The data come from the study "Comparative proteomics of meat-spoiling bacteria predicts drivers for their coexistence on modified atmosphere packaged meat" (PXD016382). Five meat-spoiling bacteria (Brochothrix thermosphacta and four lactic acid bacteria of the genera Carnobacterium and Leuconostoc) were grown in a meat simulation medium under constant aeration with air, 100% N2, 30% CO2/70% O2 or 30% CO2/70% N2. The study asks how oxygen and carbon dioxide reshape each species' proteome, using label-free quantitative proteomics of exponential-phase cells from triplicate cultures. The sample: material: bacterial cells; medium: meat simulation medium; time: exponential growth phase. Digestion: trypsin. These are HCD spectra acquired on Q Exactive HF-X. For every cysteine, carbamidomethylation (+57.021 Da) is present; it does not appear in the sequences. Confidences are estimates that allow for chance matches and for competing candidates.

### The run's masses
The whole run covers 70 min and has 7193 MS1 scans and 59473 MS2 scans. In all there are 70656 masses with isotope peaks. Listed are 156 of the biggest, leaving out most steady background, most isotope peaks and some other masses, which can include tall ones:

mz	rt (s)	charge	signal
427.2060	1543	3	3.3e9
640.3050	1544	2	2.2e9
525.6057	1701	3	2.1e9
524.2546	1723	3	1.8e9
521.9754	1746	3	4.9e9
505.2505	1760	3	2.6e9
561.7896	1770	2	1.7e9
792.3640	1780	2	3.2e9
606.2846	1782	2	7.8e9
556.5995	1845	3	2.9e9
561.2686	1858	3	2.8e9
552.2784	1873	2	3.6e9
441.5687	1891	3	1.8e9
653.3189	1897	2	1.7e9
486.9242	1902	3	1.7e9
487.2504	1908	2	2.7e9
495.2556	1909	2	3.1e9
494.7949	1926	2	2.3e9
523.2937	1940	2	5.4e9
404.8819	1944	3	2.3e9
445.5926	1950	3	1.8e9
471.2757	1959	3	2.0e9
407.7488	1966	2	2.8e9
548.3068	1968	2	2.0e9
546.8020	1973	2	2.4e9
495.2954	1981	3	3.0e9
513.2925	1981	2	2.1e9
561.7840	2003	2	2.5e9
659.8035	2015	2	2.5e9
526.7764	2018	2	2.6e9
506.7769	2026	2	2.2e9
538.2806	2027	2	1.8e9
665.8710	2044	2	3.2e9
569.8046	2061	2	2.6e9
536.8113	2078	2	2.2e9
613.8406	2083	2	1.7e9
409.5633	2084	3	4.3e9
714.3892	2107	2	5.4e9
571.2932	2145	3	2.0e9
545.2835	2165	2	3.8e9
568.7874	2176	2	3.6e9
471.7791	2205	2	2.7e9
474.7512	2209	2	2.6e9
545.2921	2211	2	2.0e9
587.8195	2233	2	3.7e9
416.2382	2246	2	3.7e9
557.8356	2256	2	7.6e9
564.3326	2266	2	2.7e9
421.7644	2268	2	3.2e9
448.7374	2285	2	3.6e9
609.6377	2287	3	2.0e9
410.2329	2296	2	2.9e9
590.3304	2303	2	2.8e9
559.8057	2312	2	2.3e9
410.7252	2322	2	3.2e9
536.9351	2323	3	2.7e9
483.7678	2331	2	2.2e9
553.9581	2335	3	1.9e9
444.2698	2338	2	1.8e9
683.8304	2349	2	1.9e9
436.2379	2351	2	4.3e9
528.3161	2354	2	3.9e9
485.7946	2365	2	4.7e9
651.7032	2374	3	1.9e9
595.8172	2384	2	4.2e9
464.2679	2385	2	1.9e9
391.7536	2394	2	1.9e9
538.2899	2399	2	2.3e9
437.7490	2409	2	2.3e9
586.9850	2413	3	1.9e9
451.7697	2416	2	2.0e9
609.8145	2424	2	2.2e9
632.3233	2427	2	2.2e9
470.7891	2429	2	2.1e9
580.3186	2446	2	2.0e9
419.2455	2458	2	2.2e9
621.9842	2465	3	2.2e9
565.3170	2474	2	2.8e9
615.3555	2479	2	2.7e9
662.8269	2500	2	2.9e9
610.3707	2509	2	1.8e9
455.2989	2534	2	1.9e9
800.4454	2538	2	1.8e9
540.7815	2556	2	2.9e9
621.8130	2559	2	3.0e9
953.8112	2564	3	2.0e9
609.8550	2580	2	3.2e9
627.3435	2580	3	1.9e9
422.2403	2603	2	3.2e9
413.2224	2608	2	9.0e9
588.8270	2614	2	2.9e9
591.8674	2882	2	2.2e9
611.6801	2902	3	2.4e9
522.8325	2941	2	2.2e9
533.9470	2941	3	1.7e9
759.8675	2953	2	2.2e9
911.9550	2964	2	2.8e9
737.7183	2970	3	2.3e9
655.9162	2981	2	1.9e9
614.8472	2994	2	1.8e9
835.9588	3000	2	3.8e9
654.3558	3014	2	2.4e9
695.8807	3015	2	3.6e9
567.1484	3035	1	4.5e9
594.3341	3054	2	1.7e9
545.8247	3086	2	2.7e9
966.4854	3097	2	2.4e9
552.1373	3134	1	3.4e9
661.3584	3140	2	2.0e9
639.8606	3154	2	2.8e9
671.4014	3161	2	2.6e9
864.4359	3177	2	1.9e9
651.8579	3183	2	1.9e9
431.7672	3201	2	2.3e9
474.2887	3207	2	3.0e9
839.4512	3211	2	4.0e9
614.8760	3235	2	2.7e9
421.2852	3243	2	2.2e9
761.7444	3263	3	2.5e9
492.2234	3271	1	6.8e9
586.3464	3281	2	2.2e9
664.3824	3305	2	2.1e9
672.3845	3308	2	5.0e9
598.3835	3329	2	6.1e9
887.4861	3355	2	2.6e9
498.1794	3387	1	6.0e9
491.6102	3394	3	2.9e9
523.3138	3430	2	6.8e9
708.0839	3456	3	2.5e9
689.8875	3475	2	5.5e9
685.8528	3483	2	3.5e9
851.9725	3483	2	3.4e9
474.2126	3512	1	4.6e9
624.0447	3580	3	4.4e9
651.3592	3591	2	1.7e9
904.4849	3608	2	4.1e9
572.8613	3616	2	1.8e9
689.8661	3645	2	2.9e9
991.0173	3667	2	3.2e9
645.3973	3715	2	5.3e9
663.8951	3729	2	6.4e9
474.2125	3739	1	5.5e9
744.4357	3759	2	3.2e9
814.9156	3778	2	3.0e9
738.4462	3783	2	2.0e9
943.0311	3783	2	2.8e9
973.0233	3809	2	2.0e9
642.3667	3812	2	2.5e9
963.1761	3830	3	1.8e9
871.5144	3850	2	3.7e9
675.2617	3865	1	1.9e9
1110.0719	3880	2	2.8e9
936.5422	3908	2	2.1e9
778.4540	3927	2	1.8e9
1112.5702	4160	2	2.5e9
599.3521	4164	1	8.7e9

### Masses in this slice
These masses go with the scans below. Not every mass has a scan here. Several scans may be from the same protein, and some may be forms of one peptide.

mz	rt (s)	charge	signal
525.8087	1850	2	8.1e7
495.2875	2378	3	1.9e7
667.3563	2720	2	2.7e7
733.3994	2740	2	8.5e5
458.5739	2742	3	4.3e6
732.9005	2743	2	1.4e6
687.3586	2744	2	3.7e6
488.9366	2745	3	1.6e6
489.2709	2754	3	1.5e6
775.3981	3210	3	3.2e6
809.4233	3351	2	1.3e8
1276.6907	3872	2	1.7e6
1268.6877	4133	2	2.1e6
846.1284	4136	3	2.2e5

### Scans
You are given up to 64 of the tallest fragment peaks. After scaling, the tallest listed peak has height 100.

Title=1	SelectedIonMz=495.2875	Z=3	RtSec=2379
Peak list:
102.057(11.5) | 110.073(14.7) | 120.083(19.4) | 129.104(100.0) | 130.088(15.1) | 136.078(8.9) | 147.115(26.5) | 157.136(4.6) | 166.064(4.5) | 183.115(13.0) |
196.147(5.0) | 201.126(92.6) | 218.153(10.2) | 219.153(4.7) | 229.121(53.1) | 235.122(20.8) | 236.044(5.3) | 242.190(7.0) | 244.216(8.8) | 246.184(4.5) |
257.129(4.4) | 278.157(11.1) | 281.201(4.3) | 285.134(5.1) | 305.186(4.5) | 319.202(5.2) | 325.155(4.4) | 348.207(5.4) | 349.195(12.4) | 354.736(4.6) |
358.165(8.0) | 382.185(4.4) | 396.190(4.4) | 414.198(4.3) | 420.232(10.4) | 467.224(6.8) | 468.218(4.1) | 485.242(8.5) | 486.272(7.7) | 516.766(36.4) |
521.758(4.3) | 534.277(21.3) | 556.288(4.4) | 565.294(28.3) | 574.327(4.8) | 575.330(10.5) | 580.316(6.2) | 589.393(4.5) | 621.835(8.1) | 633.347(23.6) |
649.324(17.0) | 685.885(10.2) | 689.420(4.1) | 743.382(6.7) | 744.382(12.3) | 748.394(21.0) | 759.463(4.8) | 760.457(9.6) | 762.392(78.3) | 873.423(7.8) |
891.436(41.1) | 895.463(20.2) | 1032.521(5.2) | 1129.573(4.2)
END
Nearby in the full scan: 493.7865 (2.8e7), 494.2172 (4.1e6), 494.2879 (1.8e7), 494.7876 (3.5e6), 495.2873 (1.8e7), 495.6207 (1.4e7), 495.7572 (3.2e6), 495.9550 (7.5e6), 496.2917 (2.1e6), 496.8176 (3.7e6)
Plausible peptides:
- LKLPHFVSNETAK (99%)
Source protein: Carbamoyl-phosphate synthase small subunit (CKN69_01940, A0A5F0MX12)
Explained peaks: {"y1-H2O": 129.104, "y2-NH3": 201.126, "y9^2": 516.766, "y10^2": 565.294, "y1": 147.115, "y7": 748.394, "y8": 895.463, "F immonium": 120.083, "y6": 649.324, "y1-NH3": 130.088, "H immonium": 110.073, "E immonium": 102.057, "y2": 218.153, "y12^2": 685.885, "y11^2": 621.835, "b2": 242.190, "internal LPH": 348.207, "y9": 1032.521, "y3": 319.202, "b10-H2O^2": 574.327, "b5": 589.393, "y10-H2O^2": 556.288, "y10": 1129.573}

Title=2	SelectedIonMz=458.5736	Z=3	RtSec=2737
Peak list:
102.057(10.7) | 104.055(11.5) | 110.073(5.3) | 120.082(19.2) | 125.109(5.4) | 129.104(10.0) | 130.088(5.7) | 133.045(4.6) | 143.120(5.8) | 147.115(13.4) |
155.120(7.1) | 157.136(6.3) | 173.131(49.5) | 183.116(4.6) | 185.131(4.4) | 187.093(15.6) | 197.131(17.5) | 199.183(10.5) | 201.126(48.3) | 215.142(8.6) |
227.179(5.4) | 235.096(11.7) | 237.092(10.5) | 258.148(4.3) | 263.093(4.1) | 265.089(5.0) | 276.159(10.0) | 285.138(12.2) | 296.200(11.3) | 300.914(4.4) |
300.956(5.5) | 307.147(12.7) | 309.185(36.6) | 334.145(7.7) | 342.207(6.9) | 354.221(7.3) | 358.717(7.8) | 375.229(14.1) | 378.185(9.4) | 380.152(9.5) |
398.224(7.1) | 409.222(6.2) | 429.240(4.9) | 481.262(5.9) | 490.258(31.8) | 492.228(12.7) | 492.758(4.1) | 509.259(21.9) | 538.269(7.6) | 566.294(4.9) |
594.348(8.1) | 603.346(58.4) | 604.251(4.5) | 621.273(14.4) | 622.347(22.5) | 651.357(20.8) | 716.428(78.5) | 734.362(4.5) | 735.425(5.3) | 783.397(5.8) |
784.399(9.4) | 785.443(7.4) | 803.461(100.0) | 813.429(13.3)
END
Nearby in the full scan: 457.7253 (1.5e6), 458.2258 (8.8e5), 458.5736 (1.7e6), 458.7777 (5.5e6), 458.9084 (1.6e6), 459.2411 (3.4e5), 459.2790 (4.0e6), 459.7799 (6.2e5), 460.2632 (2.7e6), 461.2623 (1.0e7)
Plausible peptides:
- ELFHIIENACK (99%)
Source protein: Carbamoyl-phosphate synthase small subunit (CKN69_01940, A0A5F0MX12)
Explained peaks: {"b8-NH3^2": 490.258, "b5-H2O": 622.347, "b4-H2O": 509.259, "F immonium": 120.082, "y5": 621.273, "y1": 147.115, "y2": 307.147, "y4": 492.228, "a1": 102.057, "y1-H2O": 129.104, "y3": 378.185, "a2": 215.142, "internal LFH": 398.224, "y1-NH3": 130.088, "b6-H2O": 735.425, "H immonium": 110.073, "y9^2": 566.294, "C(cam) immonium": 133.045, "y5-NH3": 604.251, "y6": 734.362, "y8^2": 492.758}

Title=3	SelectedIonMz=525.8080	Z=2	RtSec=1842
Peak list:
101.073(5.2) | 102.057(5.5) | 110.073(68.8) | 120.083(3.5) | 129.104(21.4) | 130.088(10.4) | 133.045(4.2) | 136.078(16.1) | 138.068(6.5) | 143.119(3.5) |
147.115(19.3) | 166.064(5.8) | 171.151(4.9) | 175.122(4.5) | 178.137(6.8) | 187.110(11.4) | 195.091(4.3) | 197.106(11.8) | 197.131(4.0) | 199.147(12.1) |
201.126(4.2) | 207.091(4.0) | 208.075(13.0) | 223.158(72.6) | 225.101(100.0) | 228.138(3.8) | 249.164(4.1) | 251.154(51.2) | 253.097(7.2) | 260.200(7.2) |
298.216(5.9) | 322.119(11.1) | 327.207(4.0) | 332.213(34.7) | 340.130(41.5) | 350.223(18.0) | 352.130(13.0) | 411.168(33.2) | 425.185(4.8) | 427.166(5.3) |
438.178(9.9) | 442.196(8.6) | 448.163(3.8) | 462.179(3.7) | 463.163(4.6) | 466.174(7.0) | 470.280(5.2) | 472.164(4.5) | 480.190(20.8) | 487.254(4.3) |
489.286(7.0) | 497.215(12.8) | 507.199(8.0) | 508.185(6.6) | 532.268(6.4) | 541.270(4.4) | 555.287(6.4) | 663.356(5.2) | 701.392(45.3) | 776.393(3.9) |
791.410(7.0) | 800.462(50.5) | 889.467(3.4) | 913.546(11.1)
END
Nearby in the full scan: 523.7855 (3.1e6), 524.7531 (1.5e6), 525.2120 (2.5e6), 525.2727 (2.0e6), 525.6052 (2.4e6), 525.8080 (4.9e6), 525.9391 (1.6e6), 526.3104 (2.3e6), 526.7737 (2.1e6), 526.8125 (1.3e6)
Plausible peptides:
- HIVPSEQLK (99%)
Source protein: Carbamoyl-phosphate synthase small subunit (CKN69_01940, A0A5F0MX12)
Explained peaks: {"a2": 223.158, "H immonium": 110.073, "b2": 251.154, "y7": 800.462, "y6": 701.392, "b3-H2O": 332.213, "y1-H2O": 129.104, "y1": 147.115, "b3": 350.223, "y8": 913.546, "y1-NH3": 130.088, "internal PSEQ": 442.196, "y2": 260.200, "b7": 791.410, "internal PSEQL": 555.287, "E immonium": 102.057, "b6": 663.356, "Q immonium": 101.073, "internal VP": 197.131}

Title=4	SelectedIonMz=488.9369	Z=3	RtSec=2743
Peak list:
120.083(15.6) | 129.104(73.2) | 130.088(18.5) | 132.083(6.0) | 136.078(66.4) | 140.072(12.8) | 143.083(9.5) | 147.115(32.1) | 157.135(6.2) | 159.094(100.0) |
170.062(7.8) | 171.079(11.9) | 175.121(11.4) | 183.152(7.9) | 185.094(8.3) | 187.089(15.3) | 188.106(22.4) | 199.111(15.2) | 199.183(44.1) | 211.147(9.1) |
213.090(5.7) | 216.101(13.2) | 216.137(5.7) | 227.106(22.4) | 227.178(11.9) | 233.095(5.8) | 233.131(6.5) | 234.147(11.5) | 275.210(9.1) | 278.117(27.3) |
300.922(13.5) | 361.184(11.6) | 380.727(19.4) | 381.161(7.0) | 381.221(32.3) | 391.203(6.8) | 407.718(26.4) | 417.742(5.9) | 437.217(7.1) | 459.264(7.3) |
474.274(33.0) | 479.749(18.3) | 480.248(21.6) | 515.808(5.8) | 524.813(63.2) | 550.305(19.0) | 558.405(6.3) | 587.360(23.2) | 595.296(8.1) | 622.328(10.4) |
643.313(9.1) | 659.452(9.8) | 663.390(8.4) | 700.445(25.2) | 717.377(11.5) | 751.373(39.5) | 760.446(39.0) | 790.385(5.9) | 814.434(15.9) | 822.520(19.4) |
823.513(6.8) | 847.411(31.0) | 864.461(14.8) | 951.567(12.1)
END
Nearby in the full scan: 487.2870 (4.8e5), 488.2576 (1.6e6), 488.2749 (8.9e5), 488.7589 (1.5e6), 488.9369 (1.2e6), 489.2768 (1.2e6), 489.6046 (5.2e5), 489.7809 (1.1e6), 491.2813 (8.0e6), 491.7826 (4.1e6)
Plausible peptides:
- ETWPEYTGLIKK (99%)
Source protein: Carbamoyl-phosphate synthase small subunit (CKN69_01940, A0A5F0MX12)
Explained peaks: {"W immonium": 159.094, "y1-H2O": 129.104, "Y immonium": 136.078, "y9^2": 524.813, "y1": 147.115, "y7": 822.520, "y1-NH3": 130.088, "y8": 951.567, "y6": 659.452, "y2": 275.210, "y5": 558.405, "y9-H2O^2": 515.808, "b2-H2O": 213.090}
Further peaks fit a co-eluting peptide: KGFFDFSK, charge 2, m/z 488.26; its peaks: y2 234.147, y3 381.221, b5 595.296, y5 643.313, y6 790.385, y7 847.411

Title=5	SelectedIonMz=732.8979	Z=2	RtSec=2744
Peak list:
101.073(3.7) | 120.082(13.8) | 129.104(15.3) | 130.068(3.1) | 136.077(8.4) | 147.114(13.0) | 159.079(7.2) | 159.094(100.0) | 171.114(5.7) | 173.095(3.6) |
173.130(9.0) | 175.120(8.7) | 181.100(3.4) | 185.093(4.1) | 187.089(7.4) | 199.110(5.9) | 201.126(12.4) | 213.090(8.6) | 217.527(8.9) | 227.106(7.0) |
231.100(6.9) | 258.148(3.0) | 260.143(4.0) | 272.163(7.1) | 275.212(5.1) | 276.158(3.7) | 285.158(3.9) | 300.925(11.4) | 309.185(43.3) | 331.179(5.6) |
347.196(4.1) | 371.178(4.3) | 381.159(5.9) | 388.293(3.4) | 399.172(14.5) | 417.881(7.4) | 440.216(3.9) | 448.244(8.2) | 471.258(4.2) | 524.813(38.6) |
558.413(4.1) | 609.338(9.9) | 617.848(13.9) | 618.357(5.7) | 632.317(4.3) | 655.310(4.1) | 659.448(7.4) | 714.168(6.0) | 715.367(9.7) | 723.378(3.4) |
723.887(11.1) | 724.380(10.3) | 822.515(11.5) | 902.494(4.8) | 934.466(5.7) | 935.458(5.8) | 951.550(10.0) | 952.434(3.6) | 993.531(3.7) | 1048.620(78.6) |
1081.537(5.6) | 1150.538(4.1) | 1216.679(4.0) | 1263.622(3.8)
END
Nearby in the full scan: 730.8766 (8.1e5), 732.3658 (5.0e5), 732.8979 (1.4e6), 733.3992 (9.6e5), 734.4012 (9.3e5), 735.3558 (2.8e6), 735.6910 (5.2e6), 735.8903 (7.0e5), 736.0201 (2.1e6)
The same neutral mass as scan 4, in a different charge state and at about the same time. Recurring here: scan 4's y1, y2, y5, y6, y7, y8 and y9^2.
Plausible peptides:
- ETWPEYTGLIKK (99%)
Source protein: Carbamoyl-phosphate synthase small subunit (CKN69_01940, A0A5F0MX12)
Explained peaks: {"W immonium": 159.094, "y9": 1048.620, "y9^2": 524.813, "y1-H2O": 129.104, "b3-H2O": 399.172, "y10^2": 617.848, "y1": 147.114, "y7": 822.515, "precursor-H2O^2": 723.887, "precursor-NH3^2": 724.380, "y8": 951.550, "y10-NH3^2": 609.338, "b2-H2O": 213.090, "Y immonium": 136.077, "y6": 659.448, "internal TG": 159.079, "internal TGL": 272.163, "internal PE": 227.106, "b2": 231.100, "internal PE-CO": 199.110, "internal GL": 171.114, "y2": 275.212, "y5": 558.413, "y10-H2O": 1216.679, "y3": 388.293}

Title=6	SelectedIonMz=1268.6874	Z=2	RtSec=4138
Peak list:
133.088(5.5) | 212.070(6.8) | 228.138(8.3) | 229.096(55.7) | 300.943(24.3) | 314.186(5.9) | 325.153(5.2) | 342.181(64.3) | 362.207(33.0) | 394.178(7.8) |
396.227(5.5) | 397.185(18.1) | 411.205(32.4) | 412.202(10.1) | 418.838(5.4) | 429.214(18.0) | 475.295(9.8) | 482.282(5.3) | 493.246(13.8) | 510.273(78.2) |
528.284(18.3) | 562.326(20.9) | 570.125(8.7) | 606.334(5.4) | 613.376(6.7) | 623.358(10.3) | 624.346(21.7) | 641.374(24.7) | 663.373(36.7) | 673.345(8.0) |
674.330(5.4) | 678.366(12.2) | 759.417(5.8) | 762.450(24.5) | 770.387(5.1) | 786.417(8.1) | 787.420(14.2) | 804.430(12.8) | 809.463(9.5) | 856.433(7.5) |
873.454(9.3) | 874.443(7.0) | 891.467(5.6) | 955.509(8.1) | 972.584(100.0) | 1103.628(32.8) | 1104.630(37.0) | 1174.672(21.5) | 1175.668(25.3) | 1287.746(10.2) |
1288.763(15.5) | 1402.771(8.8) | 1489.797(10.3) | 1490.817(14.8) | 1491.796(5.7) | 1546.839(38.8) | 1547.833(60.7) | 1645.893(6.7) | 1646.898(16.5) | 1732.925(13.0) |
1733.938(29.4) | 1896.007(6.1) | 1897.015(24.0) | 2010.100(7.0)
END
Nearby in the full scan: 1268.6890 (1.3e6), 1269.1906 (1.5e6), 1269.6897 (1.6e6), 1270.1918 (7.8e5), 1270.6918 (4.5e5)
Plausible peptides:
- NNISVIYSVGSDLAMPIVTSISQK (99%)
Source protein: Carbamoyl-phosphate synthase small subunit (CKN69_01940, A0A5F0MX12)
Explained peaks: {"y9": 972.584, "b5-H2O": 510.273, "b3": 342.181, "y15 isotope": 1547.833, "b2": 229.096, "y15": 1546.839, "y10 isotope": 1104.630, "y6": 663.373, "y3": 362.207, "y10": 1103.628, "b4-H2O": 411.205, "y11 isotope": 1175.668, "b6": 641.374, "y7": 762.450, "b6-NH3": 624.346, "y11": 1174.672, "y5": 562.326, "b5": 528.284, "b4": 429.214, "b7-NH3": 787.420, "y17": 1732.925, "b7": 804.430, "b6-H2O": 623.358, "y14": 1489.797, "y12": 1287.746, "y4": 475.295, "b8-H2O": 873.454, "y13": 1402.771, "internal NI": 228.138, "b7-H2O": 786.417, "b8-NH3": 874.443, "b2-NH3": 212.070, "a6": 613.376, "y16": 1645.893, "y18": 1896.007, "a3": 314.186, "b8": 891.467, "b3-NH3": 325.153}

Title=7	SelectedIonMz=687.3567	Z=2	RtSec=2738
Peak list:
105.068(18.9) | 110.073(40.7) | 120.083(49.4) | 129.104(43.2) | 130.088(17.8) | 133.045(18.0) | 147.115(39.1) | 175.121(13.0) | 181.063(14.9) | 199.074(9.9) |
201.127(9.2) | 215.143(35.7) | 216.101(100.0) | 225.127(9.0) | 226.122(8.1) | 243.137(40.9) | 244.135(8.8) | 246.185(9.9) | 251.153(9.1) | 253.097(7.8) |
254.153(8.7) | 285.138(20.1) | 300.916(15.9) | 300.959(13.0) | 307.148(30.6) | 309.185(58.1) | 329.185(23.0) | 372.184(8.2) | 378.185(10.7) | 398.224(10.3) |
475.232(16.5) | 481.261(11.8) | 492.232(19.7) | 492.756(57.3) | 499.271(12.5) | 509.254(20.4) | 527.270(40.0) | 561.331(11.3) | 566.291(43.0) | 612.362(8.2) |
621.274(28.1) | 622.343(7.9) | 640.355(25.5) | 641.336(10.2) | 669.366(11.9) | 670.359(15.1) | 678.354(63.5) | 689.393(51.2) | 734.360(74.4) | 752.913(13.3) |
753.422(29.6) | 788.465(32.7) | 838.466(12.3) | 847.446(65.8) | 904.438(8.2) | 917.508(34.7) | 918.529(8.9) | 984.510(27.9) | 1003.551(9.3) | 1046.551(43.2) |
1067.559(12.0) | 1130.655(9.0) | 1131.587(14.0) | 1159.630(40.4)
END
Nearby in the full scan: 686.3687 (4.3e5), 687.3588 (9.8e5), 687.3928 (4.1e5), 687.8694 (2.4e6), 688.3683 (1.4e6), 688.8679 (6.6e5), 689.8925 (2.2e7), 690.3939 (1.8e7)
Same neutral mass as scan 2, in a different charge state and at about the same time. Recurring here: scan 2's y1, y2, y3, y4, y5, y6, y8^2 and y9^2.
Plausible peptides:
- ELFHIIENACK (99%)
Source protein: Carbamoyl-phosphate synthase small subunit (CKN69_01940, A0A5F0MX12)
Explained peaks: {"y6": 734.360, "y7": 847.446, "precursor-H2O^2": 678.354, "y8^2": 492.756, "F immonium": 120.083, "y1-H2O": 129.104, "y9^2": 566.291, "b2": 243.137, "H immonium": 110.073, "b4": 527.270, "y1": 147.115, "a2": 215.143, "y2": 307.148, "y5": 621.274, "y8": 984.510, "b5": 640.355, "b4-H2O": 509.254, "internal FH": 285.138, "y4": 492.232, "C(cam) immonium": 133.045, "y1-NH3": 130.088, "y9": 1131.587, "a4": 499.271, "b9": 1067.559, "y3": 378.185, "internal LFH": 398.224, "internal HI": 251.153, "b2-H2O": 225.127, "a5": 612.362, "b5-H2O": 622.343}

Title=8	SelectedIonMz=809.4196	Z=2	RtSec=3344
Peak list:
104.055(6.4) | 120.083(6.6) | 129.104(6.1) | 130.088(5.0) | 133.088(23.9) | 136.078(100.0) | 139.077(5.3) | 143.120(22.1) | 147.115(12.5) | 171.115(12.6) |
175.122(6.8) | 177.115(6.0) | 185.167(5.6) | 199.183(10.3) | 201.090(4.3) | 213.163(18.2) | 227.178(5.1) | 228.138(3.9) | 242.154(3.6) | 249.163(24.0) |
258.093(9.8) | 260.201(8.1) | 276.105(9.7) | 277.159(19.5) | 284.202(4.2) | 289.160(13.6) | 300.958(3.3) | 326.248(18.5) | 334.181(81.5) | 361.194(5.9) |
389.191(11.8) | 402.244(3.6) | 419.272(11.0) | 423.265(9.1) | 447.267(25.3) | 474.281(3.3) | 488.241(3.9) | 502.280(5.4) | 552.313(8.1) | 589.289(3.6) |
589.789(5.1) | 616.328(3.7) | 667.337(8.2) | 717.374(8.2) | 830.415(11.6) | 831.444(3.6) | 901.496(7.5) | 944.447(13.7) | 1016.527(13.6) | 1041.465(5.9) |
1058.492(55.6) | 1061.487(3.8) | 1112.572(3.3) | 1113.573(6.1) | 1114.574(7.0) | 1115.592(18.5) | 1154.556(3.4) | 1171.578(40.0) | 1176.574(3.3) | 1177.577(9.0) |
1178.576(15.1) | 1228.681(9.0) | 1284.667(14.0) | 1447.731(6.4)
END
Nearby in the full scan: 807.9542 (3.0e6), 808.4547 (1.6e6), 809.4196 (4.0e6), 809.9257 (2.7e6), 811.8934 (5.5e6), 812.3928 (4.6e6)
Plausible peptides:
- GIYLINNYDEYLK (99%)
Source protein: Carbamoyl-phosphate synthase small subunit (CKN69_01940, A0A5F0MX12)
Explained peaks: {"Y immonium": 136.078, "b3": 334.181, "y8": 1058.492, "y9": 1171.578, "b4": 447.267, "internal IY-CO": 249.163, "a2": 143.120, "internal IY": 277.159, "y10": 1284.667, "y7": 944.447, "b2": 171.115, "y1": 147.115, "y6": 830.415, "a4": 419.272, "internal LI-CO": 199.183, "y3": 423.265, "b10-H2O": 1177.577, "y5": 667.337, "y4": 552.313, "y2": 260.201, "y11": 1447.731, "y1-H2O": 129.104, "y8-NH3": 1041.465, "internal LI": 227.178, "y1-NH3": 130.088, "internal IN": 228.138, "y9-NH3": 1154.556}

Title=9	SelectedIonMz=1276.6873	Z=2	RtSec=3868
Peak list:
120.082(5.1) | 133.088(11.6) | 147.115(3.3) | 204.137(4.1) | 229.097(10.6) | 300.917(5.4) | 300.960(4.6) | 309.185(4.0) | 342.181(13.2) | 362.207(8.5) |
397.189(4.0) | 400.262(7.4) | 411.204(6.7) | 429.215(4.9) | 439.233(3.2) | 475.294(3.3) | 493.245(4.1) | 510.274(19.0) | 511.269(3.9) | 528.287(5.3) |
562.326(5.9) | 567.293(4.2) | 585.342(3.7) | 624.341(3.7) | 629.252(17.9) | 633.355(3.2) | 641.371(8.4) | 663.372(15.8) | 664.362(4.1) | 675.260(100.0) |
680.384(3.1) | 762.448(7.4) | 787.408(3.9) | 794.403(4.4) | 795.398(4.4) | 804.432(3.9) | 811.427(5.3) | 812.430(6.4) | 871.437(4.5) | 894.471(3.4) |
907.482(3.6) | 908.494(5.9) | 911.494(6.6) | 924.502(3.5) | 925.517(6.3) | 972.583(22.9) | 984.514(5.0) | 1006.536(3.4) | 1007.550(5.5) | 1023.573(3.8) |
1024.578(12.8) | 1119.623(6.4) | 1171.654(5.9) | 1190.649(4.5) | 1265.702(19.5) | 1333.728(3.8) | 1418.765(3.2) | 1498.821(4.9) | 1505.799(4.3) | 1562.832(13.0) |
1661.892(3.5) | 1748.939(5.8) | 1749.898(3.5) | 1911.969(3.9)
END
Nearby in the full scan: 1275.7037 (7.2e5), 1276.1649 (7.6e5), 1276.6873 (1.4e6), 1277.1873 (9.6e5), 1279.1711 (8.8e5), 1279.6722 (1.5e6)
Compared with scan 6, this peptide measures about 16.00 Da heavier. Shared peaks include scan 6's b6, b7, y3, y4, y5, y6, y7 and y9. Shifted by that mass: that scan's y10 to 1119.623, y11 to 1190.649, y13 to 1418.765, y14 to 1505.799, y15 to 1562.832.
Plausible peptides:
- NNISVIYSVGSDLAM(ox)PIVTSISQK (99%)
Source protein: Carbamoyl-phosphate synthase small subunit (CKN69_01940, A0A5F0MX12)
Explained peaks: {"y9": 972.583, "b5-H2O": 510.274, "y6": 663.372, "b3": 342.181, "y15": 1562.832, "b2": 229.097, "y3": 362.207, "b6": 641.371, "y7": 762.448, "b4-H2O": 411.204, "y10": 1119.623, "y5": 562.326, "y17": 1748.939, "b5": 528.287, "y15-CH4SO": 1498.821, "b4": 429.215, "y11": 1190.649, "y14": 1505.799, "b7-NH3": 787.408, "b7": 804.432, "y18": 1911.969, "b6-NH3": 624.341, "y16": 1661.892, "y4": 475.294, "y1": 147.115, "y13": 1418.765}

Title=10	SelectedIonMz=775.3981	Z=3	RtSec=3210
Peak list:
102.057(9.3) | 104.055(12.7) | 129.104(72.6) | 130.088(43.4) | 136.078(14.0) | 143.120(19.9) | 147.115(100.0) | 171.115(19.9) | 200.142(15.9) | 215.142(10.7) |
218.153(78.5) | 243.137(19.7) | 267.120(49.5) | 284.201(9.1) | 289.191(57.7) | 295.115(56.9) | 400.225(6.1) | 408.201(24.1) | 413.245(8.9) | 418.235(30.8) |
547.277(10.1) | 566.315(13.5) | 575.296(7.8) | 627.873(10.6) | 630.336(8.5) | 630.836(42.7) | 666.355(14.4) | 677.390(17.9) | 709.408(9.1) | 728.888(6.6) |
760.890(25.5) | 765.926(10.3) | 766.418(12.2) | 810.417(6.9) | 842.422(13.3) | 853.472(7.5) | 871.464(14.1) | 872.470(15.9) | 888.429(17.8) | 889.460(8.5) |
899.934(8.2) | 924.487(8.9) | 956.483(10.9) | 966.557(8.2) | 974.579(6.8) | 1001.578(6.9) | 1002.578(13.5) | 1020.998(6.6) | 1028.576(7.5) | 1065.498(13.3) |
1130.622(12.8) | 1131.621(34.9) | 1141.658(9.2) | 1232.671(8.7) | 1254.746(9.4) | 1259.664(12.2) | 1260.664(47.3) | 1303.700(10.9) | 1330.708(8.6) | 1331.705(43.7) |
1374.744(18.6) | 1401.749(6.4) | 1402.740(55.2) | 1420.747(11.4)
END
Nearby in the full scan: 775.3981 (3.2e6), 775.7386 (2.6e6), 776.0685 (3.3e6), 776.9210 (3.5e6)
Plausible peptides:
- AVIELDYPFIM(ox)KPTDSQGQR (90%)
Source protein: Carbamoyl-phosphate synthase small subunit (CKN69_01940, A0A5F0MX12)
Explained peaks: {"y13^2": 760.890, "b2": 171.115, "a2": 143.120, "y8": 888.429, "Y immonium": 136.078, "y14^2": 842.422, "M immonium": 104.055, "y16^2": 956.483, "E immonium": 102.057, "b3": 284.201, "b4": 413.245, "y15^2": 899.934, "y5": 575.296, "y17^2": 1020.998, "y13-CH4SO^2": 728.888}

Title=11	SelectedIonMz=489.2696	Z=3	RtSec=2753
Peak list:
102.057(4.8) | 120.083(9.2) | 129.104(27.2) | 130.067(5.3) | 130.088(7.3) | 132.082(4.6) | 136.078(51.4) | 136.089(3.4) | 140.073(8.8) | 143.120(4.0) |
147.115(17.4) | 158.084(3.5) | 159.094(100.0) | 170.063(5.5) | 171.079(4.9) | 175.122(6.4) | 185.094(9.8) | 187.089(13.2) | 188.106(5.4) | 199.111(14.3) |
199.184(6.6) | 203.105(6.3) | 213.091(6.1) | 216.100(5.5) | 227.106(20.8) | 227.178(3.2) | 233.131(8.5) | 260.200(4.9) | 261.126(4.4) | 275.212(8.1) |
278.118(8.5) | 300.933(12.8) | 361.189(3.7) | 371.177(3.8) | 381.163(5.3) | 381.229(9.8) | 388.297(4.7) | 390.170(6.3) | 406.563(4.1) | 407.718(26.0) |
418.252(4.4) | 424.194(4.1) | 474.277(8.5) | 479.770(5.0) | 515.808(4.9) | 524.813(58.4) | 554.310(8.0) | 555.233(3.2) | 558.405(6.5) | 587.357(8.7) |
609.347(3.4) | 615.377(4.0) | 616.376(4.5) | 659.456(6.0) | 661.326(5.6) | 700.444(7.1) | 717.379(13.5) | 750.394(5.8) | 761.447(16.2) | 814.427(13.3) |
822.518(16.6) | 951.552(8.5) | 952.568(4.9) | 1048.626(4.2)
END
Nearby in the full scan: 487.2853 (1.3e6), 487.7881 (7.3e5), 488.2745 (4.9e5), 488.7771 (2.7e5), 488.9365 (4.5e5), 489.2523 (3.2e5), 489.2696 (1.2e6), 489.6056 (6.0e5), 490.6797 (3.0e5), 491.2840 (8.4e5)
Plausible peptides:
- ETWPEYTGLIKK with an M+1 precursor (99%)
Source protein: Carbamoyl-phosphate synthase small subunit (CKN69_01940, A0A5F0MX12)
Explained peaks: {"W immonium": 159.094, "y9^2": 524.813, "Y immonium": 136.078, "y1-H2O": 129.104, "internal PE": 227.106, "y1": 147.115, "y7": 822.518, "internal PE-CO": 199.111, "y2": 275.212, "y1-NH3": 130.088, "internal LI-CO": 199.184, "y5": 558.405, "internal PEY": 390.170, "a2": 203.105, "b2-H2O": 213.091, "y6": 659.456, "internal PEYTGL": 661.326, "y9-H2O^2": 515.808, "a1": 102.057, "y3": 388.297, "y9": 1048.626, "y10-NH3^2": 609.347, "internal LI": 227.178}

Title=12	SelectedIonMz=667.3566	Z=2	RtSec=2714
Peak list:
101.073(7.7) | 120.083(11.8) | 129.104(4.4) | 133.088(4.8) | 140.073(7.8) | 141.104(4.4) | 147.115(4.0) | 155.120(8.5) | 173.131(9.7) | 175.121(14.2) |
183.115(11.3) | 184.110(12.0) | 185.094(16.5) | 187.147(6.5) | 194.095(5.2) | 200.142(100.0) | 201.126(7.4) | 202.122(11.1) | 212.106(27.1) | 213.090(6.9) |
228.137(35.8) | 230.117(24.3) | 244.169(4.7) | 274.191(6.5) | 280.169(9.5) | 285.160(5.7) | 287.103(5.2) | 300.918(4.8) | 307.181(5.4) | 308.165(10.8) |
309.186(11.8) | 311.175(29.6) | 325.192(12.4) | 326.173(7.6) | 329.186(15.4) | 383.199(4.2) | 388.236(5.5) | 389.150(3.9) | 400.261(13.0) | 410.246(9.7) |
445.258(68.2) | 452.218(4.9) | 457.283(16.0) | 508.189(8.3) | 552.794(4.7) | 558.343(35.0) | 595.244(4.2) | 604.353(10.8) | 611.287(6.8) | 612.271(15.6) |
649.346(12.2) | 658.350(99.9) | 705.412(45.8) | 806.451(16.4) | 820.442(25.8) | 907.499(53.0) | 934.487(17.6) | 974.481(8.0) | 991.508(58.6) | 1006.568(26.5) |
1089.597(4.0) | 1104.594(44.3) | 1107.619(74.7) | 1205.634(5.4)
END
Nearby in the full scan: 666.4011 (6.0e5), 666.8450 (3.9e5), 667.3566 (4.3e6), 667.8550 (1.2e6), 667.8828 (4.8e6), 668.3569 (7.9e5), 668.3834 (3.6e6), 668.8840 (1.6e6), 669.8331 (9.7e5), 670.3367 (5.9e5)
Plausible peptides:
- QTLGNDFIGNVR (99%)
Source protein: Carbamoyl-phosphate synthase small subunit (CKN69_01940, A0A5F0MX12)
Explained peaks: {"precursor-H2O^2": 658.350, "y4": 445.258, "y9": 991.508, "y6": 705.412, "y10": 1104.594, "y5": 558.343, "b2-H2O": 212.106, "y7": 820.442, "b2": 230.117, "y8": 934.487, "b6-NH3": 612.271, "y1": 175.121, "b3-H2O": 325.192, "F immonium": 120.083, "a2": 202.122, "y9-NH3": 974.481, "a1": 101.073, "b3-NH3": 326.173, "b2-NH3": 213.090, "b6-H2O": 611.287, "y2": 274.191, "internal LGN": 285.160, "y3": 388.236, "y11": 1205.634, "internal GND": 287.103, "b4-NH3": 383.199}
Further peaks fit a co-eluting peptide: NITVTTTFGPGVK, charge 2, m/z 667.88; its peaks: y1 147.115, b2 228.137, b3 329.186, y4 400.261, y5 457.283, y6 604.353, y8 806.451, y9 907.499, y10 1006.568, y11 1107.619

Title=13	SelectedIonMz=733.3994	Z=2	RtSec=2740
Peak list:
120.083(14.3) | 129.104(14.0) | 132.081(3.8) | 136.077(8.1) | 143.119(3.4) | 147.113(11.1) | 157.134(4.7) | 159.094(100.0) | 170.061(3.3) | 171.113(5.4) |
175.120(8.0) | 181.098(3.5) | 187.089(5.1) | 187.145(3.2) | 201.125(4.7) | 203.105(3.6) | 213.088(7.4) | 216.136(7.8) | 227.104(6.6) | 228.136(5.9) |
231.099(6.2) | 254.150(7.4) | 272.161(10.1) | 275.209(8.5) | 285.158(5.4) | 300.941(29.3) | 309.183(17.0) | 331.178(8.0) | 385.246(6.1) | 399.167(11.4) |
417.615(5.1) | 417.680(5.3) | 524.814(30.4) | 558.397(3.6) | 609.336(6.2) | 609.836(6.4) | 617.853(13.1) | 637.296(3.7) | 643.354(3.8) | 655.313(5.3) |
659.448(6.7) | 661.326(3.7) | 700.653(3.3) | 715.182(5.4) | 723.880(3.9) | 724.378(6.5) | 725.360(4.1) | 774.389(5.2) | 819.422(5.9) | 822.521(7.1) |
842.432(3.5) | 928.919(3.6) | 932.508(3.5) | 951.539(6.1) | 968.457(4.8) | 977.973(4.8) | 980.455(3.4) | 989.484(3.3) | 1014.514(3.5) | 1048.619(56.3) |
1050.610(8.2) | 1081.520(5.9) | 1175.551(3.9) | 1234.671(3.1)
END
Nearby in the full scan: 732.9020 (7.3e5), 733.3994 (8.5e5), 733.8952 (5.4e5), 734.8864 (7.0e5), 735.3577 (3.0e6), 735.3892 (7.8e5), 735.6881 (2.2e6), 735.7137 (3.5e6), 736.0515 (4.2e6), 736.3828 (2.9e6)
Plausible peptides:
- ETWPEYTGLIKK with an M+1 precursor (99%)
Source protein: Carbamoyl-phosphate synthase small subunit (CKN69_01940, A0A5F0MX12)
Explained peaks: {"W immonium": 159.094, "y9": 1048.619, "y9^2": 524.814, "y1-H2O": 129.104, "y10^2": 617.853, "b3-H2O": 399.167, "y1": 147.113, "internal TGL": 272.161, "y2": 275.209, "Y immonium": 136.077, "b2-H2O": 213.088, "internal TGL-H2O": 254.150, "y7": 822.521, "y6": 659.448, "internal PE": 227.104, "precursor-NH3^2": 724.378, "y10-NH3^2 isotope": 609.836, "b2": 231.099, "y10-NH3^2": 609.336, "internal TGLI": 385.246, "y8": 951.539, "internal GL": 171.113, "precursor-H2O^2": 723.880, "internal PEYTGL": 661.326, "a2": 203.105, "y5": 558.397, "internal GL-CO": 143.119, "y10": 1234.671}

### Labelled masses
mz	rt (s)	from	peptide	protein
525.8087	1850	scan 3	HIVPSEQLK	Carbamoyl-phosphate synthase small subunit (A0A5F0MX12)
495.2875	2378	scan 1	LKLPHFVSNETAK	Carbamoyl-phosphate synthase small subunit (A0A5F0MX12)
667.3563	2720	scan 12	QTLGNDFIGNVR	Carbamoyl-phosphate synthase small subunit (A0A5F0MX12)
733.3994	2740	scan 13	ETWPEYTGLIKK with an M+1 precursor	Carbamoyl-phosphate synthase small subunit (A0A5F0MX12)
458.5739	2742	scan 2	ELFHIIENACK	Carbamoyl-phosphate synthase small subunit (A0A5F0MX12)
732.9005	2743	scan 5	ETWPEYTGLIKK	Carbamoyl-phosphate synthase small subunit (A0A5F0MX12)
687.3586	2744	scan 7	ELFHIIENACK	Carbamoyl-phosphate synthase small subunit (A0A5F0MX12)
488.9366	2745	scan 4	ETWPEYTGLIKK	Carbamoyl-phosphate synthase small subunit (A0A5F0MX12)
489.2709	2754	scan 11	ETWPEYTGLIKK with an M+1 precursor	Carbamoyl-phosphate synthase small subunit (A0A5F0MX12)
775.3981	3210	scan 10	AVIELDYPFIM(ox)KPTDSQGQR	Carbamoyl-phosphate synthase small subunit (A0A5F0MX12)
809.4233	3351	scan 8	GIYLINNYDEYLK	Carbamoyl-phosphate synthase small subunit (A0A5F0MX12)
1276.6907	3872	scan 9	NNISVIYSVGSDLAM(ox)PIVTSISQK	Carbamoyl-phosphate synthase small subunit (A0A5F0MX12)
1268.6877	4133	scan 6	NNISVIYSVGSDLAMPIVTSISQK	Carbamoyl-phosphate synthase small subunit (A0A5F0MX12)
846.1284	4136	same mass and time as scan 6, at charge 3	NNISVIYSVGSDLAMPIVTSISQK	Carbamoyl-phosphate synthase small subunit (A0A5F0MX12)

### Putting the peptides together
- Scans 1, 2, 3, 4, 5, 6, 7, 8, 9, 10, 11, 12 and 13: 8 peptides of Carbamoyl-phosphate synthase small subunit (CKN69_01940, A0A5F0MX12). These scans cover residues 50-86, 96-107, 116-148, 193-213 and 219-229 of its 356 residues.